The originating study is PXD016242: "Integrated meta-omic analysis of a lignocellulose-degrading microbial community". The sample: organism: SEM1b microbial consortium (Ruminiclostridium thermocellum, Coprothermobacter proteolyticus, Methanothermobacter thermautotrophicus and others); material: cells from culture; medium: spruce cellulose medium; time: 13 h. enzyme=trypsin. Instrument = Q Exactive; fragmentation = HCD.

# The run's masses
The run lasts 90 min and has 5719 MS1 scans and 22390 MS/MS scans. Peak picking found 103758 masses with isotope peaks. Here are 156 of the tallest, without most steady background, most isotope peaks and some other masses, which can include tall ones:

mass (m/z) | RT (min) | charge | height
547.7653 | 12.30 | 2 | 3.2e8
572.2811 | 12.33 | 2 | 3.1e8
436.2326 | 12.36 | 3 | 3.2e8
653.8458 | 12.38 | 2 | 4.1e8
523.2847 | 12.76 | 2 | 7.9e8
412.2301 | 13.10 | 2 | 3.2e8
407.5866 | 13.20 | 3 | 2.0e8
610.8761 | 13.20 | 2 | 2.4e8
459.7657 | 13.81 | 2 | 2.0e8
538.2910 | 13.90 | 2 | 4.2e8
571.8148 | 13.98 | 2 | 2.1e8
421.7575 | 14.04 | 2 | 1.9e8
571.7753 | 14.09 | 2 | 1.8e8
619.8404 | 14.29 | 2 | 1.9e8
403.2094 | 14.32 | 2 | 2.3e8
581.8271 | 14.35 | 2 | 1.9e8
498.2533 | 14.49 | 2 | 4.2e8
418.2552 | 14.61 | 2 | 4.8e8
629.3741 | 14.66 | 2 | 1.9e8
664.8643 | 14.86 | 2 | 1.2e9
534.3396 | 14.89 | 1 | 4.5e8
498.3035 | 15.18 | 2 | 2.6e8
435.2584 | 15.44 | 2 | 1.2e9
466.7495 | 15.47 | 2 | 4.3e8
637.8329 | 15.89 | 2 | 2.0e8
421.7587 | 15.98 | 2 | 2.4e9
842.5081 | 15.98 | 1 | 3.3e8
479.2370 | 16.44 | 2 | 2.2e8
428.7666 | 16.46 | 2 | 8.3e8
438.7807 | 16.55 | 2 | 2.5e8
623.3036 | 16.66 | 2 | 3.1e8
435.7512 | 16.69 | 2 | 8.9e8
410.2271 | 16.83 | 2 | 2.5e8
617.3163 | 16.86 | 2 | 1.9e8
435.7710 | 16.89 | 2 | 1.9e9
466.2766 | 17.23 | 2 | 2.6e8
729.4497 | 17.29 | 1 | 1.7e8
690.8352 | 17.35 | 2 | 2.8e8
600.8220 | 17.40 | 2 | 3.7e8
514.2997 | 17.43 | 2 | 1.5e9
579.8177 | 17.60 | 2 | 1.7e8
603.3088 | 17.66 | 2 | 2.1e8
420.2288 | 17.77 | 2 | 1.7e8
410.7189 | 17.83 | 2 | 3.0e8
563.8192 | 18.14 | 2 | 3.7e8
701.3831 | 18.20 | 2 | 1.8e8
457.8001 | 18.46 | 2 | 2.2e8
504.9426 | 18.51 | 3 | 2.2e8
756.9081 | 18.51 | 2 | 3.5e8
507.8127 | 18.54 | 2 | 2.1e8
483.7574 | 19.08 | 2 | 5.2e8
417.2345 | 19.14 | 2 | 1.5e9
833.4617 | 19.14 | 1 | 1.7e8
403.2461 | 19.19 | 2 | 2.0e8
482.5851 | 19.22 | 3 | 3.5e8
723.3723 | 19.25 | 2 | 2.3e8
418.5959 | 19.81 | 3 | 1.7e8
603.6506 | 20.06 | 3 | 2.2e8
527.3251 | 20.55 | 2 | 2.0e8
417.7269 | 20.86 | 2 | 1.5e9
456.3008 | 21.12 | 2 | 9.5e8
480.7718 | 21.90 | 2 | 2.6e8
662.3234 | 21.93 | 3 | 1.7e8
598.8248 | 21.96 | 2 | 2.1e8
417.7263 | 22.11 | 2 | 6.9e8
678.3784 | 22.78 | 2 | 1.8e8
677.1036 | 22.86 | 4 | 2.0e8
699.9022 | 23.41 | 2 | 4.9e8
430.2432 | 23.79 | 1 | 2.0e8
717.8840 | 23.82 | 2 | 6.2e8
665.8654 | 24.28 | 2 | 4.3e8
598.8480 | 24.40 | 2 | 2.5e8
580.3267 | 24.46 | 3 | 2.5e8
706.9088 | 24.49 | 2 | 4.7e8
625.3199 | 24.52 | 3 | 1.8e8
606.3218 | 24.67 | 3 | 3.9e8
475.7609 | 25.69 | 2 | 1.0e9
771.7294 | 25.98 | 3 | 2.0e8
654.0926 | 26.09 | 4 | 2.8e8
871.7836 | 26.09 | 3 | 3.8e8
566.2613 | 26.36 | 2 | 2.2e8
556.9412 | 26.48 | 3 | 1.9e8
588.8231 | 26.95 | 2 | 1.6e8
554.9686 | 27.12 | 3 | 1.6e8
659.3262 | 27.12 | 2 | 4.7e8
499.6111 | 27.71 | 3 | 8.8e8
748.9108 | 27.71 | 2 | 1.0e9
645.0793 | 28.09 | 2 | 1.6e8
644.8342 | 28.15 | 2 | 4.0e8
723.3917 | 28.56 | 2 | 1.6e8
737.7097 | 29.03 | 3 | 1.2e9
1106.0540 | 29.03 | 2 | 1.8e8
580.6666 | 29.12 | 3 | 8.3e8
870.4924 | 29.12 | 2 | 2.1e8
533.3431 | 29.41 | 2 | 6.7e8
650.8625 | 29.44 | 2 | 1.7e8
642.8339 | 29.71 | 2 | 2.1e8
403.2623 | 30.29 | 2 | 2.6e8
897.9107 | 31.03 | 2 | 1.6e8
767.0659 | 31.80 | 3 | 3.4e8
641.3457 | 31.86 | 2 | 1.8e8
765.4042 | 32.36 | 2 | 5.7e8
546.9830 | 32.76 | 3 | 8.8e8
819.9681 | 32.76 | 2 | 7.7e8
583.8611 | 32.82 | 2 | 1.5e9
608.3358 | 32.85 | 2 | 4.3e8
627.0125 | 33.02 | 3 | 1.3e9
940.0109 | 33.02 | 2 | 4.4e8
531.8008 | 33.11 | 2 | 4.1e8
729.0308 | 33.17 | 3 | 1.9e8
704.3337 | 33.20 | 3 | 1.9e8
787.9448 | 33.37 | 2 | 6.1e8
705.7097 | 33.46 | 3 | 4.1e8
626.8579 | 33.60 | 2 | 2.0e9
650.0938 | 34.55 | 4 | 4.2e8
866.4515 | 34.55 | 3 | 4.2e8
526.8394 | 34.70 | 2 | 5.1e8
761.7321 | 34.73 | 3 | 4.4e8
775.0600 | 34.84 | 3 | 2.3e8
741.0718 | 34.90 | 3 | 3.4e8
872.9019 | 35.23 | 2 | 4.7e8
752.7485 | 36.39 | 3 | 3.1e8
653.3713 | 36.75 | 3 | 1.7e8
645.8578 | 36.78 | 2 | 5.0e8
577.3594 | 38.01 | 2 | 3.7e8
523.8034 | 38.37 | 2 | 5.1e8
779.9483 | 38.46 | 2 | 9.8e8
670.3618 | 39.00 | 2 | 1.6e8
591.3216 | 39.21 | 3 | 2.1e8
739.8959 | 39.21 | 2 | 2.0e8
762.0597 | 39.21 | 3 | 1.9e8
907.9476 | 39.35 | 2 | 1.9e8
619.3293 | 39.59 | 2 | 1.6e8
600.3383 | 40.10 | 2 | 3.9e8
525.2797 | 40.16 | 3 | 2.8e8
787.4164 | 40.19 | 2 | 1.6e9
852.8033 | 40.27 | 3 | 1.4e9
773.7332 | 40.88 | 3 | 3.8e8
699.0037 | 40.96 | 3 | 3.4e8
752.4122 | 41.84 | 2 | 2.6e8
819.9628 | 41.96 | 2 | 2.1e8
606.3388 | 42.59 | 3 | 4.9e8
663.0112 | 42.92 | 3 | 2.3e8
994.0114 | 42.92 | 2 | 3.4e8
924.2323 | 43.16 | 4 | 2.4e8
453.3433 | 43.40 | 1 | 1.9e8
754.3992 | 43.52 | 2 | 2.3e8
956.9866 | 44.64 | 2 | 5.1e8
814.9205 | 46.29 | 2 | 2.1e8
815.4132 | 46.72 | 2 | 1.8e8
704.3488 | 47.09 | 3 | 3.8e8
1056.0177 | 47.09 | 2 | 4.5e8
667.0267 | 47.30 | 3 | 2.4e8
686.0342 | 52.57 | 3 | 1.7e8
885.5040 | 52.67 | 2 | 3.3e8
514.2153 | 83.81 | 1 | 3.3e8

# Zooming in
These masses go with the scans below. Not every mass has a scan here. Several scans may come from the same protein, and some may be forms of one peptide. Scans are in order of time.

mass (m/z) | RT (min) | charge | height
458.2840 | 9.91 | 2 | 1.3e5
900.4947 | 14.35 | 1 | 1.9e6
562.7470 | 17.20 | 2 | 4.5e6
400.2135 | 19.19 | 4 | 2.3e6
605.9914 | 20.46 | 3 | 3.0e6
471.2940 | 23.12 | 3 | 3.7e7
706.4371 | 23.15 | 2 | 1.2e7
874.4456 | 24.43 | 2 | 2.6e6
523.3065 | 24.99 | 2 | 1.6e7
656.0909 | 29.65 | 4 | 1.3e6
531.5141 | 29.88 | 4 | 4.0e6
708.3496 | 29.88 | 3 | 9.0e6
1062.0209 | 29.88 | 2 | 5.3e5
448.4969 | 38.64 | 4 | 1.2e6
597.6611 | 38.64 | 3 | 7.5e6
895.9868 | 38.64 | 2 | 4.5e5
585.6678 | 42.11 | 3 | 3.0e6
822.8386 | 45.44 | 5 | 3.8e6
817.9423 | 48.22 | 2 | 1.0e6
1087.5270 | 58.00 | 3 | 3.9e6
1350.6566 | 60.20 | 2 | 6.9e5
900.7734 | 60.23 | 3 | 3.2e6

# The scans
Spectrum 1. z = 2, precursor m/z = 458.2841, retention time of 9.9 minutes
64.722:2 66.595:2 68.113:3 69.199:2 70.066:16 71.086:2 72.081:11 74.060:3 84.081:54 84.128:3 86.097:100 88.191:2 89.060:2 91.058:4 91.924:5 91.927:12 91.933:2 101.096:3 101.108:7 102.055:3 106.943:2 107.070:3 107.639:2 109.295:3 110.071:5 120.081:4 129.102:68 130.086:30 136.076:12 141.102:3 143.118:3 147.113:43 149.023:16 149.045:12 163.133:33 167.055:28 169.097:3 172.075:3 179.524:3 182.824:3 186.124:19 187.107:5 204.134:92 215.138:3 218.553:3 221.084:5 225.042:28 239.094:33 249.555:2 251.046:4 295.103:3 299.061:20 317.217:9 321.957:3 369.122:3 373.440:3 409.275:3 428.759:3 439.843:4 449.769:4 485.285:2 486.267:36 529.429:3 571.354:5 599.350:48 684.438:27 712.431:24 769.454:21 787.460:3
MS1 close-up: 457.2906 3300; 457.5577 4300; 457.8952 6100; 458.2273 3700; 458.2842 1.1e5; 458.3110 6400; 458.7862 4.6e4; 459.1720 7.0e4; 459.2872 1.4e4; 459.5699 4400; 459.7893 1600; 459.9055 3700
Peptide: unassigned

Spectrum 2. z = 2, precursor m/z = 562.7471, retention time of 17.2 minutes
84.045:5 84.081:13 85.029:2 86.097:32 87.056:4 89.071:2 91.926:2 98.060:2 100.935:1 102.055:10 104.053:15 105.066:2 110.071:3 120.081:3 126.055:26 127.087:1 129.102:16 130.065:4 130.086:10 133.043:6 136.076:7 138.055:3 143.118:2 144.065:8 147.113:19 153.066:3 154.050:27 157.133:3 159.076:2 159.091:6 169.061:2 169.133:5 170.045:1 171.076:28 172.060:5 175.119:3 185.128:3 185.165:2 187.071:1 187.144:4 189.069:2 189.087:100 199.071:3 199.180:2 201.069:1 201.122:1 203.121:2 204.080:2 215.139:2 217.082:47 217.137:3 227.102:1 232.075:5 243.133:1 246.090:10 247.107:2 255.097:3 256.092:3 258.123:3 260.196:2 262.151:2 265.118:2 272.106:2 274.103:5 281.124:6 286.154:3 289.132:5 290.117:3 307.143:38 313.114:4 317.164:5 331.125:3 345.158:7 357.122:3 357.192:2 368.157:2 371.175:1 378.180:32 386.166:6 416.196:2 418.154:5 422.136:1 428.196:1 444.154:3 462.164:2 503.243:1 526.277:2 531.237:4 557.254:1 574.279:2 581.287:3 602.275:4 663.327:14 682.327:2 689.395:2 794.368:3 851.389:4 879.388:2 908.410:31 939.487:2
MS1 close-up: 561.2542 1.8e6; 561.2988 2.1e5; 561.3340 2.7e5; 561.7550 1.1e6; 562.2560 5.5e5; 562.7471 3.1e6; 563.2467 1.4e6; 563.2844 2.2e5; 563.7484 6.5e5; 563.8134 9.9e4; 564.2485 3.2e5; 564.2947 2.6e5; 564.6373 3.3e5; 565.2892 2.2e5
Peptide: SEGGMVWAC[Carbamidomethyl]K
Match confidence: 99%
Other contenders: n/a
Protein: Isocitrate dehydrogenase [NADP] (Cthe_0285, A3DC45, Acetivibrio thermocellus)
Ion assignments:
ion	m/z
y1	147.113
y2	307.143
y3	378.180
y5	663.327
y6	794.368
y7	851.389
y8	908.410
b2	217.082
b3	274.103
b4	331.125
b5	462.164
y1-H2O	129.102
y1-NH3	130.086
y2-H2O	289.132
y2-NH3	290.117
b2-H2O	199.071
b3-H2O	256.092
b4-H2O	313.114
b5-H2O	444.154
a2	189.087
int(EG-CO)	159.076
int(EG-H2O)	169.061
int(EG)	187.071
int(GM)	189.069
int(AC[Carbamidomethyl]-CO)	204.080
int(AC[Carbamidomethyl])	232.075
int(GGM)	246.090
int(WA)	258.123
int(VW)	286.154
int(GGMV)	345.158
int(VWA)	357.192
int(WAC[Carbamidomethyl])	418.154
imm E-H2O	84.045
imm K-NH3	84.081
imm E	102.055
imm M	104.053
imm C(cam)	133.043
imm W	159.091

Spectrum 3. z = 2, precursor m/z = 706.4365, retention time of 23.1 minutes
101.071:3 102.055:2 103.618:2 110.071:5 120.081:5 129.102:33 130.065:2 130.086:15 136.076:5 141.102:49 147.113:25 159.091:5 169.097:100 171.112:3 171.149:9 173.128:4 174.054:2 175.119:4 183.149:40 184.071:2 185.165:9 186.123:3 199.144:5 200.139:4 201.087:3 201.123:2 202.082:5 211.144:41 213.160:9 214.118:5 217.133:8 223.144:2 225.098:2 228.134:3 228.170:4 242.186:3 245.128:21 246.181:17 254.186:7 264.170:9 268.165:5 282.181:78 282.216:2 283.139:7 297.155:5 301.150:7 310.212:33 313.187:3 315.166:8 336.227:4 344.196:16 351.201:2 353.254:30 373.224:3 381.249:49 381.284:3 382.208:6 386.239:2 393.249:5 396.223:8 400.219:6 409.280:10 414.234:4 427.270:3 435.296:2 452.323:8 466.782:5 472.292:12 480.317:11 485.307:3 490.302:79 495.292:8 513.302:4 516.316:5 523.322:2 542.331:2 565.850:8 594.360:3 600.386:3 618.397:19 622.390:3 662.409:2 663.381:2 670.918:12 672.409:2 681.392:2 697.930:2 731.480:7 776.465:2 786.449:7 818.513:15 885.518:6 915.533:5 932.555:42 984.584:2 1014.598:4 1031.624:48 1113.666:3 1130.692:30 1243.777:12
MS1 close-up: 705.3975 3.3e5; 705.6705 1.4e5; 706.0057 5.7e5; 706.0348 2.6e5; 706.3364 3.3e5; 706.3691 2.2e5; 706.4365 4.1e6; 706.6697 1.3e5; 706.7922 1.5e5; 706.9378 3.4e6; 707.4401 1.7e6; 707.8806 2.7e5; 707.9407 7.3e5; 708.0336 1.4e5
Peptide: APIVVNSIKPFVK
Match confidence: 99%
Other contenders: n/a
Protein: Isocitrate dehydrogenase [NADP] (Cthe_0285, A3DC45, Acetivibrio thermocellus)
Ion assignments:
ion	m/z
y1	147.113
y2	246.181
y3	393.249
y4	490.302
y5	618.397
y6	731.480
y7	818.513
y8	932.555
y8 2+	466.782
y9	1031.624
y9 2+	516.316
y10	1130.692
y10 2+	565.850
y11	1243.777
y11 2+	622.390
y12 2+	670.918
b2	169.097
b3	282.181
b4	381.249
b5	480.317
b6	594.360
b7	681.392
y1-H2O	129.102
y1-NH3	130.086
y2-H2O	228.170
y4-H2O	472.292
y8-NH3	915.533
y9-NH3	1014.598
y10-NH3	1113.666
y12-NH3 2+	662.409
b3-H2O	264.170
b7-H2O	663.381
b8-H2O	776.465
a2	141.102
a3	254.186
a4	353.254
a5	452.323
int(VV-CO)	171.149
int(SI-CO)	173.128
int(PI-CO)	183.149
int(NS-H2O)	184.071
int(IV-CO)	185.165
int(VN-CO)	186.123
int(VV)	199.144
int(SI)	201.123
int(NS)	202.082
int(PI)	211.144
int(IV)	213.160
int(VN)	214.118
int(PF-CO)	217.133
int(IK)	242.186
int(PF)	245.128
int(VNS-H2O)	283.139
int(NSI-H2O)	297.155
int(VNS)	301.150
int(PIV)	310.212
int(VVN)	313.187
int(NSI)	315.166
int(PFV)	344.196
int(KPF)	373.224
int(VVNS)	400.219
int(PIVV)	409.280
int(VNSI)	414.234
int(PIVVN)	523.322
imm F	120.081

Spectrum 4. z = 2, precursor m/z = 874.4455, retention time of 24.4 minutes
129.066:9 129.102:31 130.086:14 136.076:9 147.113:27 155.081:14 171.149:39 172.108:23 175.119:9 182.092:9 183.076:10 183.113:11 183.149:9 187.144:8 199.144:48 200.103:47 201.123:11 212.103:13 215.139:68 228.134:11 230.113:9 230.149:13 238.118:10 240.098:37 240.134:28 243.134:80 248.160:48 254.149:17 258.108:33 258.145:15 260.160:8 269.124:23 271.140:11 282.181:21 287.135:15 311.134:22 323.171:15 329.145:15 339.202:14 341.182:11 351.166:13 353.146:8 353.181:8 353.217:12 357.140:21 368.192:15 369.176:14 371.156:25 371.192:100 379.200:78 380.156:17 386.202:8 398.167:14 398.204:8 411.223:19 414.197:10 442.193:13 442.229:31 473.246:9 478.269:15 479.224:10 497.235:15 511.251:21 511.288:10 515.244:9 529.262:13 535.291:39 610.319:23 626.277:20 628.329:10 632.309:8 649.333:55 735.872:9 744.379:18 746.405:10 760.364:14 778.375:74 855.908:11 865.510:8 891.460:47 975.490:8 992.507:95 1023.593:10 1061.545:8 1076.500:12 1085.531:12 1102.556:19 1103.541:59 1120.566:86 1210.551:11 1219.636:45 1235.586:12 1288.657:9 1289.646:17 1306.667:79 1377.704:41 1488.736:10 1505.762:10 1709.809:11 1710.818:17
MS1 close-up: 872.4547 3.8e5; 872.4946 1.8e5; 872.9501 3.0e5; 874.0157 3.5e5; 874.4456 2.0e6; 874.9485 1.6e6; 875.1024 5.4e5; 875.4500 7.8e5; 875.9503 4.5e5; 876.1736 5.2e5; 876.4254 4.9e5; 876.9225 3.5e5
Peptide: LEQASVQTIENGVMTK
Match confidence: 99%
Other contenders: n/a
Protein: Isocitrate dehydrogenase [NADP] (Cthe_0285, A3DC45, Acetivibrio thermocellus)
Ion assignments:
ion	m/z
y1	147.113
y2	248.160
y3	379.200
y4	478.269
y5	535.291
y6	649.333
y7	778.375
y8	891.460
y9	992.507
y10	1120.566
y11	1219.636
y11 2+	610.319
y12	1306.667
y13	1377.704
y14	1505.762
b2	243.134
b3	371.192
b4	442.229
b5	529.262
b6	628.329
y1-H2O	129.102
y1-NH3	130.086
y2-H2O	230.149
y6-NH3	632.309
y7-H2O	760.364
y10-H2O	1102.556
y10-NH3	1103.541
y12-H2O	1288.657
y12-NH3	1289.646
y14-NH3	1488.736
y14-H2O 2+	744.379
b3-H2O	353.181
b5-H2O	511.251
a2	215.139
int(QA-CO)	172.108
int(QA)	200.103
int(QT-H2O)	212.103
int(VQ)	228.134
int(QT)	230.113
int(EQ-H2O)	240.098
int(ASV-H2O)	240.134
int(EQ)	258.108
int(ASV)	258.145
int(QAS-H2O)	269.124
int(NGV)	271.140
int(QAS)	287.135
int(EQA-H2O)	311.134
int(EQA)	329.145
int(QASV)	386.202
int(IENG)	414.197

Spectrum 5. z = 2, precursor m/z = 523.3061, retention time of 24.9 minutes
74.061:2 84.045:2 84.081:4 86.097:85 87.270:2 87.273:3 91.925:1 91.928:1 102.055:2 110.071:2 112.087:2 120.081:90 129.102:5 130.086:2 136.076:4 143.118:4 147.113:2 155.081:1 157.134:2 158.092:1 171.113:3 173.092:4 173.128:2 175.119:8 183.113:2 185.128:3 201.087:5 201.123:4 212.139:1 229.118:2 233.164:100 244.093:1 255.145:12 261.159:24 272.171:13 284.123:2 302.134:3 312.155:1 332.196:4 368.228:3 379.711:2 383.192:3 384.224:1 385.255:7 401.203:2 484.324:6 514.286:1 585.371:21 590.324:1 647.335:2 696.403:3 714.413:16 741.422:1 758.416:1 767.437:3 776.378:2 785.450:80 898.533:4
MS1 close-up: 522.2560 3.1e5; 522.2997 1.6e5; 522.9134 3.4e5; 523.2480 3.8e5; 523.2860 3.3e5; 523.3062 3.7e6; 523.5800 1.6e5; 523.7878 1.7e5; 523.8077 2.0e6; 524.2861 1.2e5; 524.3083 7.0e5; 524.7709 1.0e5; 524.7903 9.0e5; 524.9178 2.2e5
Peptide: FIAETVLPR
Match confidence: 99%
Other contenders: n/a
Protein: Uroporphyrinogen decarboxylase (URO-D) domain-containing protein (TEPIRE1_0323, F4LTG1, Tepidanaerobacter acetatoxydans)
Ion assignments:
ion	m/z
y1	175.119
y2	272.171
y3	385.255
y4	484.324
y5	585.371
y6	714.413
y7	785.450
y8	898.533
b2	261.159
b3	332.196
y1-NH3	158.092
y2-NH3	255.145
y3-NH3	368.228
y6-H2O	696.403
y7-H2O	767.437
y7-H2O 2+	384.224
a2	233.164
int(IA-CO)	157.134
int(AE-CO)	173.092
int(TV-CO)	173.128
int(TV-H2O)	183.113
int(IA)	185.128
int(AE)	201.087
int(TV)	201.123
int(AET-H2O)	284.123
int(AET)	302.134
int(AETV)	401.203
imm T	74.061
imm E-H2O	84.045
imm L/I	86.097
imm E	102.055
imm R-NH3	112.087
imm F	120.081

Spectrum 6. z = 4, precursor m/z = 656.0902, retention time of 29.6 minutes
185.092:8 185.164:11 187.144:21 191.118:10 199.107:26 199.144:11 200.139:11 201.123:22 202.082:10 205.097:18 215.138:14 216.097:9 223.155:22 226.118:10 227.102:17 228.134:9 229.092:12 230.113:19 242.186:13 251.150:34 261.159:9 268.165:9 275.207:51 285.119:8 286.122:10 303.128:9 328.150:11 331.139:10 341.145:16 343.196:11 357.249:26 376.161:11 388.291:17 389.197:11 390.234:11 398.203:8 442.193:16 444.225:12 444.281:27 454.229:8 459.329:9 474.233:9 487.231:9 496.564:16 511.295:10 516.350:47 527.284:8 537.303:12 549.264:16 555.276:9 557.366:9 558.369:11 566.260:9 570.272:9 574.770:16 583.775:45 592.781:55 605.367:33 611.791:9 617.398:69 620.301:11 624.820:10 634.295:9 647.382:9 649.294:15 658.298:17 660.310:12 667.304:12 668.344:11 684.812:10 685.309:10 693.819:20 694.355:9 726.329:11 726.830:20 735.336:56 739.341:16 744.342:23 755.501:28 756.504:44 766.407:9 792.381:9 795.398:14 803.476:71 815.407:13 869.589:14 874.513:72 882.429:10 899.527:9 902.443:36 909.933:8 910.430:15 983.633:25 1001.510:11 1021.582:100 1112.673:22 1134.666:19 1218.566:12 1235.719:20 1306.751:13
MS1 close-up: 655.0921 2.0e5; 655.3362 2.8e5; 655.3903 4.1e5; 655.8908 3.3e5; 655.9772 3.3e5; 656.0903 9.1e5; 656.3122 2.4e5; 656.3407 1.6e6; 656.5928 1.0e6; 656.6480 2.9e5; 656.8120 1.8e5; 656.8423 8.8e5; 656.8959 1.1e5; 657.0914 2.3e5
Peptide: HLKGEETSTNSMATIFAWTGALKK
Match confidence: 99%
Other contenders: n/a
Protein: Isocitrate dehydrogenase [NADP] (Cthe_0285, A3DC45, Acetivibrio thermocellus)
Ion assignments:
ion	m/z
y2	275.207
y3	388.291
y4	459.329
y5	516.350
y6	617.398
y7	803.476
y8	874.513
y9	1021.582
y9 2+	511.295
y10	1134.666
y11	1235.719
y12	1306.751
b2	251.150
b6	694.355
b7	795.398
b7 2+	398.203
b8	882.429
b10 2+	549.264
b11 2+	592.781
b12 2+	658.298
b13 2+	693.819
b14 2+	744.342
b14 3+	496.564
b17 2+	909.933
b7-H2O 2+	389.197
b11-H2O 2+	583.775
b12-H2O 2+	649.294
b13-H2O 2+	684.812
b13-NH3 2+	685.309
b14-H2O 2+	735.336
a2	223.155
int(TI-CO)	187.144
int(NS)	202.082
int(TI)	215.138
int(TN)	216.097
int(TGA)	230.113
int(LK)	242.186
int(IF)	261.159
int(STN-H2O)	285.119
int(STN)	303.128
int(TGAL)	343.196
b17 2+ M+1	910.430
Further peaks fit a co-eluting peptide: FGGNLGTTGC[Carbamidomethyl]VSFMFDKK/3 at m/z 655.98, with b2 205.097, b4 376.161, y3 390.234, y4 537.303, y5 668.344, y6 815.407, y7 902.443, y8 1001.510, y10 1218.566

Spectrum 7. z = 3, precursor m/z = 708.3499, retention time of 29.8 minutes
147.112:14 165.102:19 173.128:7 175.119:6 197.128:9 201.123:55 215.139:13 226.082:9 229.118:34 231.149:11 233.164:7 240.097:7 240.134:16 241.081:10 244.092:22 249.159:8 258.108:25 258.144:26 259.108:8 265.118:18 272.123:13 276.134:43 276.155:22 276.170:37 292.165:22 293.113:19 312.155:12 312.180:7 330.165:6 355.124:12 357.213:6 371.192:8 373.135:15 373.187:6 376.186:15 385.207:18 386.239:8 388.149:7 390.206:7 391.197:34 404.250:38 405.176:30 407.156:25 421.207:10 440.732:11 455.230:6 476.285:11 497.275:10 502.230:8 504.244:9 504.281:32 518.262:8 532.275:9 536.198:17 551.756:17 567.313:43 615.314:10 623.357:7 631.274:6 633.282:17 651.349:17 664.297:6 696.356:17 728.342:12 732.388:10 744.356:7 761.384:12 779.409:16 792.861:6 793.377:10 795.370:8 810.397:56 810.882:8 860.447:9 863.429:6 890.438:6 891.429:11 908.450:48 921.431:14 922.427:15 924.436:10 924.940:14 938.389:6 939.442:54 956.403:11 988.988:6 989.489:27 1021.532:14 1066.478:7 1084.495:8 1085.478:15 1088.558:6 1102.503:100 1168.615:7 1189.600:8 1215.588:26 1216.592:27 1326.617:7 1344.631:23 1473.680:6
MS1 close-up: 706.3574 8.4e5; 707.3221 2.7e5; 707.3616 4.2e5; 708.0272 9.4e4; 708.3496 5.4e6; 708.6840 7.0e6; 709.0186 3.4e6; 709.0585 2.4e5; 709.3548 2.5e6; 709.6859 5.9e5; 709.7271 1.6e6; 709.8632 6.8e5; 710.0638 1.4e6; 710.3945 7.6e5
Peptide: FKDIFQEIYENEYKEK
Match confidence: 99%
Other contenders: n/a
Protein: Isocitrate dehydrogenase [NADP] (Cthe_0285, A3DC45, Acetivibrio thermocellus)
Ion assignments:
ion	m/z
y1	147.112
y2	276.155
y3	404.250
y4	567.313
y5	696.356
y6	810.397
y7	939.442
y8	1102.503
y8 2+	551.756
y9	1215.588
y10	1344.631
b2	276.170
b3	391.197
b4	504.281
b5	651.349
b6	779.409
b6 2+	390.206
b7	908.450
b8	1021.532
b14 2+	924.436
y2-H2O	258.144
y3-H2O	386.239
y6-NH3	793.377
y7-H2O	921.431
y8-H2O	1084.495
y8-NH3	1085.478
y10-H2O	1326.617
b3-H2O	373.187
b7-H2O	890.438
b7-NH3	891.429
a4	476.285
a5	623.357
int(DI-CO)	201.123
int(EN-H2O)	226.082
int(DI)	229.118
int(QE-H2O)	240.097
int(EN)	244.092
int(QE)	258.108
int(YE-CO)	265.118
int(FQ)	276.134
int(YK)	292.165
int(YE)	293.113
int(ENE-H2O)	355.124
int(KDI)	357.213
int(QEI)	371.192
int(ENE)	373.135
int(DIF)	376.186
int(FQE)	405.176
int(YEN)	407.156
int(EYK)	421.207
int(DIFQ)	504.244
int(IFQE)	518.262
int(YENE)	536.198
y7-H2O M+1	922.427
b14 2+ M+1	924.940
y9 M+1	1216.592

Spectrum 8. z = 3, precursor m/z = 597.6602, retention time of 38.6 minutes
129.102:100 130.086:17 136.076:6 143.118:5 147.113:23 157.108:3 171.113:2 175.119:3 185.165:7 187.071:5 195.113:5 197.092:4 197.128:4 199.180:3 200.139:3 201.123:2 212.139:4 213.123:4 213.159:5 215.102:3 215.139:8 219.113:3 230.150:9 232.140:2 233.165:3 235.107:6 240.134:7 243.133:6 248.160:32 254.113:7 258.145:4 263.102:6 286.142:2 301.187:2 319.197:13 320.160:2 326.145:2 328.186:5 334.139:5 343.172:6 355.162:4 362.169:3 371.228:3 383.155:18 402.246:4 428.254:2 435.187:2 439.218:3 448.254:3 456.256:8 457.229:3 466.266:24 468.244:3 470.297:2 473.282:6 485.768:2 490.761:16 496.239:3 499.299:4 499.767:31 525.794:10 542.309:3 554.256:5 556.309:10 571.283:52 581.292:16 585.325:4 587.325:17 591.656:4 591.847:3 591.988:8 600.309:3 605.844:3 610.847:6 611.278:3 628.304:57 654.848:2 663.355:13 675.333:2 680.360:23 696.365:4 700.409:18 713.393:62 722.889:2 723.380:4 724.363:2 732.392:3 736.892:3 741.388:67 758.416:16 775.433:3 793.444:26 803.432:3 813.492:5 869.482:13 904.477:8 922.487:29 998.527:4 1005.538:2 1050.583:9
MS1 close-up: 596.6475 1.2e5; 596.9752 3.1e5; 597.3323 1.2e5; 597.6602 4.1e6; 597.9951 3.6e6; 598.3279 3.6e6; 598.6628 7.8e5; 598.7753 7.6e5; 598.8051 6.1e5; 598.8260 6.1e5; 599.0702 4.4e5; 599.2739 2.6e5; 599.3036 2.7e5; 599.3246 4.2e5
Peptide: RGELDGIKELVDFATK
Match confidence: 99%
Other contenders: n/a
Protein: Isocitrate dehydrogenase [NADP] (Cthe_0285, A3DC45, Acetivibrio thermocellus)
Ion assignments:
ion	m/z
y1	147.113
y2	248.160
y3	319.197
y4	466.266
y5	581.292
y6	680.360
y7	793.444
y8	922.487
y9	1050.583
y9 2+	525.794
y11 2+	610.847
b3	343.172
b4	456.256
b5	571.283
b5 2+	286.142
b6	628.304
b7	741.388
b8	869.482
b9	998.527
b9 2+	499.767
b10 2+	556.309
b11 2+	605.844
b12 2+	663.355
b13 2+	736.892
y1-H2O	129.102
y1-NH3	130.086
y2-H2O	230.150
y3-H2O	301.187
y4-H2O	448.254
y7-H2O	775.433
y8-H2O	904.477
b3-NH3	326.145
b5-NH3	554.256
b6-NH3	611.278
b7-H2O	723.380
b7-NH3	724.363
b9-H2O 2+	490.761
b12-NH3 2+	654.848
a6	600.309
a7	713.393
prec-H2O 3+	591.656
prec-NH3 3+	591.988
int(GI-CO)	143.118
int(GI)	171.113
int(LV-CO)	185.165
int(GE)	187.071
int(LV)	213.159
int(VD)	215.102
int(EL-CO)	215.139
int(FA)	219.113
int(DF-CO)	235.107
int(KE-H2O)	240.134
int(EL)	243.133
int(KE)	258.145
int(DF)	263.102
int(FAT)	320.160
int(LVD)	328.186
int(DFA)	334.139
int(VDF)	362.169
int(IKE)	371.228
int(DFAT)	435.187
int(ELVD)	457.229
int(KELV)	470.297

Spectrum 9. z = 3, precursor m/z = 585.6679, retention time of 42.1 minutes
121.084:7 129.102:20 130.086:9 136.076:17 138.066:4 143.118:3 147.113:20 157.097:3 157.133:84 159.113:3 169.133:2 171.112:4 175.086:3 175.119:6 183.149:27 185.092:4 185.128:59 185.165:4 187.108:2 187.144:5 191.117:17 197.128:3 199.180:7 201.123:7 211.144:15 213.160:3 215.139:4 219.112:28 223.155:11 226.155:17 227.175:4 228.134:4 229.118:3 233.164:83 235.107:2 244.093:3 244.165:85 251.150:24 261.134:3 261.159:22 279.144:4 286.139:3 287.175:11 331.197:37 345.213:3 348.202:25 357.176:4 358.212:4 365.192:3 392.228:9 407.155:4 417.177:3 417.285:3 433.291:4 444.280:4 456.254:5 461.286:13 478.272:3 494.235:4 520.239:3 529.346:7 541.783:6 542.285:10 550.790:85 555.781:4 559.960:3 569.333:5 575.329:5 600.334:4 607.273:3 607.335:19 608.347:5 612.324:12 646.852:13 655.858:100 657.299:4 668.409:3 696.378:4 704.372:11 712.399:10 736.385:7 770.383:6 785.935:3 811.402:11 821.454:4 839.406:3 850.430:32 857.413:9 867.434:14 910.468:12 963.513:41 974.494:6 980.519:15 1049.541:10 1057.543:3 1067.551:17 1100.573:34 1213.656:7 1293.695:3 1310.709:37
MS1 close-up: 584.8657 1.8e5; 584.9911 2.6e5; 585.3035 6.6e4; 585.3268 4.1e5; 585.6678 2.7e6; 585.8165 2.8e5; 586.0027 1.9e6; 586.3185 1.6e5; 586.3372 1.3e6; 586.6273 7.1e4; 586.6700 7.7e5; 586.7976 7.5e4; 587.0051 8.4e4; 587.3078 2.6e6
Peptide: IAFIPLHLNEYLSPK
Match confidence: 99%
Other contenders: n/a
Protein: Uroporphyrinogen decarboxylase (URO-D) domain-containing protein (TEPIRE1_0323, F4LTG1, Tepidanaerobacter acetatoxydans)
Ion assignments:
ion	m/z
y1	147.113
y2	244.165
y3	331.197
y4	444.280
y6	736.385
y7	850.430
y8	963.513
y9	1100.573
y9 2+	550.790
y10	1213.656
y11	1310.709
y11 2+	655.858
y12 2+	712.399
y13 2+	785.935
y14 2+	821.454
b2	185.128
y1-H2O	129.102
y1-NH3	130.086
y2-H2O	226.155
y3-H2O 2+	157.097
y9-H2O 2+	541.783
y11-H2O 2+	646.852
b11-H2O	1293.695
a2	157.133
int(IP-CO)	183.149
int(SP)	185.092
int(AF-CO)	191.117
int(LS)	201.123
int(IP)	211.144
int(AF)	219.112
int(LH-CO)	223.155
int(LN)	228.134
int(FI-CO)	233.164
int(NE)	244.093
int(LH)	251.150
int(FI)	261.159
int(PLH)	348.202
int(LNE)	357.176
int(FIP)	358.212
int(HLN)	365.192
int(NEY)	407.155
int(IPLH)	461.286
int(HLNE)	494.235
int(LNEY)	520.239
int(PLHLN)	575.329
int(PLHLNE)	704.372
imm Y	136.076

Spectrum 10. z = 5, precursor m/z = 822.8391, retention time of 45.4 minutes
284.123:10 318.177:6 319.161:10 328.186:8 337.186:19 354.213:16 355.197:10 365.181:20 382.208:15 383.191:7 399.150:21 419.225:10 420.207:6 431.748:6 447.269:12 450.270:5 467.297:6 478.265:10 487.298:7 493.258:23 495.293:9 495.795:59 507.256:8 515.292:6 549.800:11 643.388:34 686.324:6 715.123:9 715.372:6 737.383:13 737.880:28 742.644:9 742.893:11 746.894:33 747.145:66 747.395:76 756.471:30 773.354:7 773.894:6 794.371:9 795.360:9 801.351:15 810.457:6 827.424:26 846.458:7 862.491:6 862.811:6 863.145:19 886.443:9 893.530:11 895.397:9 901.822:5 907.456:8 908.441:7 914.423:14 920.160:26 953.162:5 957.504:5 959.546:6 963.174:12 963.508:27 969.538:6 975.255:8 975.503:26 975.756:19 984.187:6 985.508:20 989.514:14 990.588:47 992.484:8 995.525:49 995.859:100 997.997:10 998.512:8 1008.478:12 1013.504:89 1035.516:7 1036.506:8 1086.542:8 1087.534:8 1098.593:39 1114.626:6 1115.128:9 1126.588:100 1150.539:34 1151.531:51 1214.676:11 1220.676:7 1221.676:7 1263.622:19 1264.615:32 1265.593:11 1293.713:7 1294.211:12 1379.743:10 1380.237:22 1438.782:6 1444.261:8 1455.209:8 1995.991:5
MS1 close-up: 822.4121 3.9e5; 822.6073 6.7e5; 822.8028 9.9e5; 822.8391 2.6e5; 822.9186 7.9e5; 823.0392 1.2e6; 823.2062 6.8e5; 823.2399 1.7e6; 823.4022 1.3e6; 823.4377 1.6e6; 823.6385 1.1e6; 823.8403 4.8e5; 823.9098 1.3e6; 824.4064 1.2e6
Peptide: not identified

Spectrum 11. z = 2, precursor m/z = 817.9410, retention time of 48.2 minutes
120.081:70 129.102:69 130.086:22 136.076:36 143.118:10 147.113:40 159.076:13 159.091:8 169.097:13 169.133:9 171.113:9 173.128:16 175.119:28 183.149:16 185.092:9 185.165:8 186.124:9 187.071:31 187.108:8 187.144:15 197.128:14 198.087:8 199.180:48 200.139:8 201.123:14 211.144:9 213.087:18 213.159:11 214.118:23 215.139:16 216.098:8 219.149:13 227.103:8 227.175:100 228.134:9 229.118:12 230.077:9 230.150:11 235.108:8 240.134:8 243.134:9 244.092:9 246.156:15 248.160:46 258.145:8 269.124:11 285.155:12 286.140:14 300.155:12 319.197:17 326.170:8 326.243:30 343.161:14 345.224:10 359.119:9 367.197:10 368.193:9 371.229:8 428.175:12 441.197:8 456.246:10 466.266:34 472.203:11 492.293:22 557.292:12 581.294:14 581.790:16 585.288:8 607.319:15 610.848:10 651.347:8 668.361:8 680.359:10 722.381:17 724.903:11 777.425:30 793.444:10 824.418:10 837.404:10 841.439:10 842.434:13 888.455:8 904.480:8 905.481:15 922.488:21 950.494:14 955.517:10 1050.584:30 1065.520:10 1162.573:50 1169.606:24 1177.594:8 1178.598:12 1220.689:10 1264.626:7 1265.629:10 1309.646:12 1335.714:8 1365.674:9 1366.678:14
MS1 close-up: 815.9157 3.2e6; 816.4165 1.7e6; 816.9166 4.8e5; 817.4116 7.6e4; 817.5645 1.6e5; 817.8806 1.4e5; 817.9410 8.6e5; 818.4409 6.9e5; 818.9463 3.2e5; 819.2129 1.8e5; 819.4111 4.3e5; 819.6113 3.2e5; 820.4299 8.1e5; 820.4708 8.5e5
Against scan 8, this peptide measures about 156.09 Da lighter. The peaks in common include that scan's y3, y4, y5, y6, y7, y8, y9 and y11 2+. Shifted by that mass: that scan's b6 to 472.203 (b5 here), b7 to 585.288 (b6 here).
Peptide: GELDGIKELVDFATK
Match confidence: 90%
Other contenders: n/a
Protein: Isocitrate dehydrogenase [NADP] (Cthe_0285, A3DC45, Acetivibrio thermocellus)
Ion assignments:
ion	m/z
y1	147.113
y2	248.160
y3	319.197
y4	466.266
y5	581.294
y6	680.359
y7	793.444
y8	922.488
y9	1050.584
y11	1220.689
y11 2+	610.848
y12	1335.714
y12 2+	668.361
y13 2+	724.903
b2	187.071
b3	300.155
b5	472.203
b6	585.288
b9	955.517
b11	1169.606
y1-H2O	129.102
y1-NH3	130.086
y2-H2O	230.150
y8-H2O	904.480
b8-H2O	824.418
a2	159.076
a6	557.292
int(LDG)	286.140
int(IKE)	371.229
imm F	120.081

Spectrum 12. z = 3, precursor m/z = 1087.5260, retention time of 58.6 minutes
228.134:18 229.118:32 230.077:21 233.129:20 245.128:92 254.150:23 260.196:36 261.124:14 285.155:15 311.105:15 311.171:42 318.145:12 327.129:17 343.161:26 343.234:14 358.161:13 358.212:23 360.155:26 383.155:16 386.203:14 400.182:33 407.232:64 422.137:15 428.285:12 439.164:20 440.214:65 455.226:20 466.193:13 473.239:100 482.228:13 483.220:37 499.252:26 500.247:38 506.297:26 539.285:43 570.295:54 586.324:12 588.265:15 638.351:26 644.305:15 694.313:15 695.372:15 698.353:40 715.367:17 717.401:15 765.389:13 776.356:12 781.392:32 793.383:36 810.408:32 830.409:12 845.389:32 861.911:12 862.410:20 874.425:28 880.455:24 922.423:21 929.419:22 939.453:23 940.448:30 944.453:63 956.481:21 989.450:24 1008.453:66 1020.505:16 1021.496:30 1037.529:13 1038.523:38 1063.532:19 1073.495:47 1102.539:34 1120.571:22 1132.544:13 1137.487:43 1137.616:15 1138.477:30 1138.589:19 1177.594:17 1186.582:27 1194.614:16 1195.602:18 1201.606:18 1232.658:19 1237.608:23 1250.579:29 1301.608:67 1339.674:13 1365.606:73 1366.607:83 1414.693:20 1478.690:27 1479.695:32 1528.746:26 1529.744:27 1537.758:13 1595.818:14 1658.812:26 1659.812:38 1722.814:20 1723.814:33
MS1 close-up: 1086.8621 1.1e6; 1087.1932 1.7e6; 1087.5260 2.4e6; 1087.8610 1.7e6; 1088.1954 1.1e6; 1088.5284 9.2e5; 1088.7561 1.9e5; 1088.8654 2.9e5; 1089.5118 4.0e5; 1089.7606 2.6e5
Peptide: not identified

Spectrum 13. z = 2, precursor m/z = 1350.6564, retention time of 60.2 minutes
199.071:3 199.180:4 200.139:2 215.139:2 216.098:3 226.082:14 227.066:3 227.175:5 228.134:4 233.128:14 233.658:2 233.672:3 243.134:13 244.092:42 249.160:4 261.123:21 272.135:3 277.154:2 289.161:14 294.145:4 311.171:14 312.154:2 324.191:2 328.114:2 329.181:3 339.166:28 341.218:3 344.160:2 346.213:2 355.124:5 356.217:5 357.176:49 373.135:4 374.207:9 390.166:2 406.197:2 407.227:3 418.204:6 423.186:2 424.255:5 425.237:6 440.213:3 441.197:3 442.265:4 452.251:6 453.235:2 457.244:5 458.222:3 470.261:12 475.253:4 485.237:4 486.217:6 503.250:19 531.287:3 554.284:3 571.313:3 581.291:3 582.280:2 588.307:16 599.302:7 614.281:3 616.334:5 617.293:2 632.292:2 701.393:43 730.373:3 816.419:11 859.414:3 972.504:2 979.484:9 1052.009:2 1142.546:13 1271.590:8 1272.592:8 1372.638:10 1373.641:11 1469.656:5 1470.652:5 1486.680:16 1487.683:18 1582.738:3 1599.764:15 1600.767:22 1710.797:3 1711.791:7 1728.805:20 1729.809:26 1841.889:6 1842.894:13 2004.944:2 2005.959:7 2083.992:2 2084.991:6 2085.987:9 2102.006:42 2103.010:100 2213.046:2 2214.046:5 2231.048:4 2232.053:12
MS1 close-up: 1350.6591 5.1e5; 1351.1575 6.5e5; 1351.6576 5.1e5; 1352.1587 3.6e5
Peptide: ENLLEPYIELNTEYYDLGLENR
Match confidence: 99%
Other contenders: n/a
Protein: Isocitrate dehydrogenase [NADP] (Cthe_0285, A3DC45, Acetivibrio thermocellus)
Ion assignments:
ion	m/z
y2	289.161
y3	418.204
y4	531.287
y5	588.307
y6	701.393
y7	816.419
y8	979.484
y9	1142.546
y10	1271.590
y11	1372.638
y12	1486.680
y13	1599.764
y14	1728.805
y15	1841.889
y16	2004.944
y17	2102.006
y18	2231.048
b2	244.092
b3	357.176
b4	470.261
b5	599.302
b7	859.414
b8	972.504
y2-NH3	272.135
y12-NH3	1469.656
y13-NH3	1582.738
y14-H2O	1710.797
y14-NH3	1711.791
y17-H2O	2083.992
y17-NH3	2084.991
y18-H2O	2213.046
b2-H2O	226.082
b2-NH3	227.066
b3-H2O	339.166
b4-H2O	452.251
b4-NH3	453.235
b5-H2O	581.291
b5-NH3	582.280
a2	216.098
a3	329.181
a4	442.265
int(LL-CO)	199.180
int(NL-CO)	200.139
int(LE-CO)	215.139
int(LL)	227.175
int(NL)	228.134
int(PY-CO)	233.128
int(LE)	243.134
int(YI-CO)	249.160
int(PY)	261.123
int(YI)	277.154
int(NLL)	341.218
int(LLE)	356.217
int(PYI)	374.207
int(EPY)	390.166
int(YIE)	406.197
int(ELNT)	458.222
int(LEPY)	503.250
int(PYIEL)	616.334
int(PYIELN)	730.373
y10 M+1	1272.592
y11 M+1	1373.641
y12-NH3 M+1	1470.652
y12 M+1	1487.683
y13 M+1	1600.767
y14 M+1	1729.809
y15 M+1	1842.894
y17-NH3 M+1	2085.987
y17 M+1	2103.010
y18-H2O M+1	2214.046

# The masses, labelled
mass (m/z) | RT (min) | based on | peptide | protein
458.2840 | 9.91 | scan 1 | no label | -
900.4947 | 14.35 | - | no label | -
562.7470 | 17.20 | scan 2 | SEGGMVWAC[Carbamidomethyl]K | Isocitrate dehydrogenase [NADP] (A3DC45)
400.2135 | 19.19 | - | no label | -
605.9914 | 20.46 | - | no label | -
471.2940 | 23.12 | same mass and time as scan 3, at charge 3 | APIVVNSIKPFVK | Isocitrate dehydrogenase [NADP] (A3DC45)
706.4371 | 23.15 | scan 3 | APIVVNSIKPFVK | Isocitrate dehydrogenase [NADP] (A3DC45)
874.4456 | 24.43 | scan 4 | LEQASVQTIENGVMTK | Isocitrate dehydrogenase [NADP] (A3DC45)
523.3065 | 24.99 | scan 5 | FIAETVLPR | Uroporphyrinogen decarboxylase (URO-D) domain-containing protein (F4LTG1)
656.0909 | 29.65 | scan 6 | HLKGEETSTNSMATIFAWTGALKK | Isocitrate dehydrogenase [NADP] (A3DC45)
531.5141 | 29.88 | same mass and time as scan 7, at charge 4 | FKDIFQEIYENEYKEK | Isocitrate dehydrogenase [NADP] (A3DC45)
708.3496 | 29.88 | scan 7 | FKDIFQEIYENEYKEK | Isocitrate dehydrogenase [NADP] (A3DC45)
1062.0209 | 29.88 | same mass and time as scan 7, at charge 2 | FKDIFQEIYENEYKEK | Isocitrate dehydrogenase [NADP] (A3DC45)
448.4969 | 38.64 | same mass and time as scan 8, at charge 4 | RGELDGIKELVDFATK | Isocitrate dehydrogenase [NADP] (A3DC45)
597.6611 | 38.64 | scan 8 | RGELDGIKELVDFATK | Isocitrate dehydrogenase [NADP] (A3DC45)
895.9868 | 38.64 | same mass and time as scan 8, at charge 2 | RGELDGIKELVDFATK | Isocitrate dehydrogenase [NADP] (A3DC45)
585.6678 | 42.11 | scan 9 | IAFIPLHLNEYLSPK | Uroporphyrinogen decarboxylase (URO-D) domain-containing protein (F4LTG1)
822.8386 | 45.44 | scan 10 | no label | -
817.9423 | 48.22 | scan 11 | GELDGIKELVDFATK | Isocitrate dehydrogenase [NADP] (A3DC45)
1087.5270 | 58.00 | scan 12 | no label | -
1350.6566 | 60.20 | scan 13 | ENLLEPYIELNTEYYDLGLENR | Isocitrate dehydrogenase [NADP] (A3DC45)
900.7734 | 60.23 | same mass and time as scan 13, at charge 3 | ENLLEPYIELNTEYYDLGLENR | Isocitrate dehydrogenase [NADP] (A3DC45)

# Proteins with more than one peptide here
- Scans 2, 3, 4, 6, 7, 8, 11 and 13: 8 peptides of Isocitrate dehydrogenase [NADP] (Cthe_0285, A3DC45, Acetivibrio thermocellus). These scans cover residues 28-49, 110-122, 221-236, 259-268 and 316-371 of its 402 residues.
- Scans 5 and 9: 2 peptides of Uroporphyrinogen decarboxylase (URO-D) domain-containing protein (TEPIRE1_0323, F4LTG1, Tepidanaerobacter acetatoxydans). These scans cover residues 151-159 and 261-275 of its 409 residues.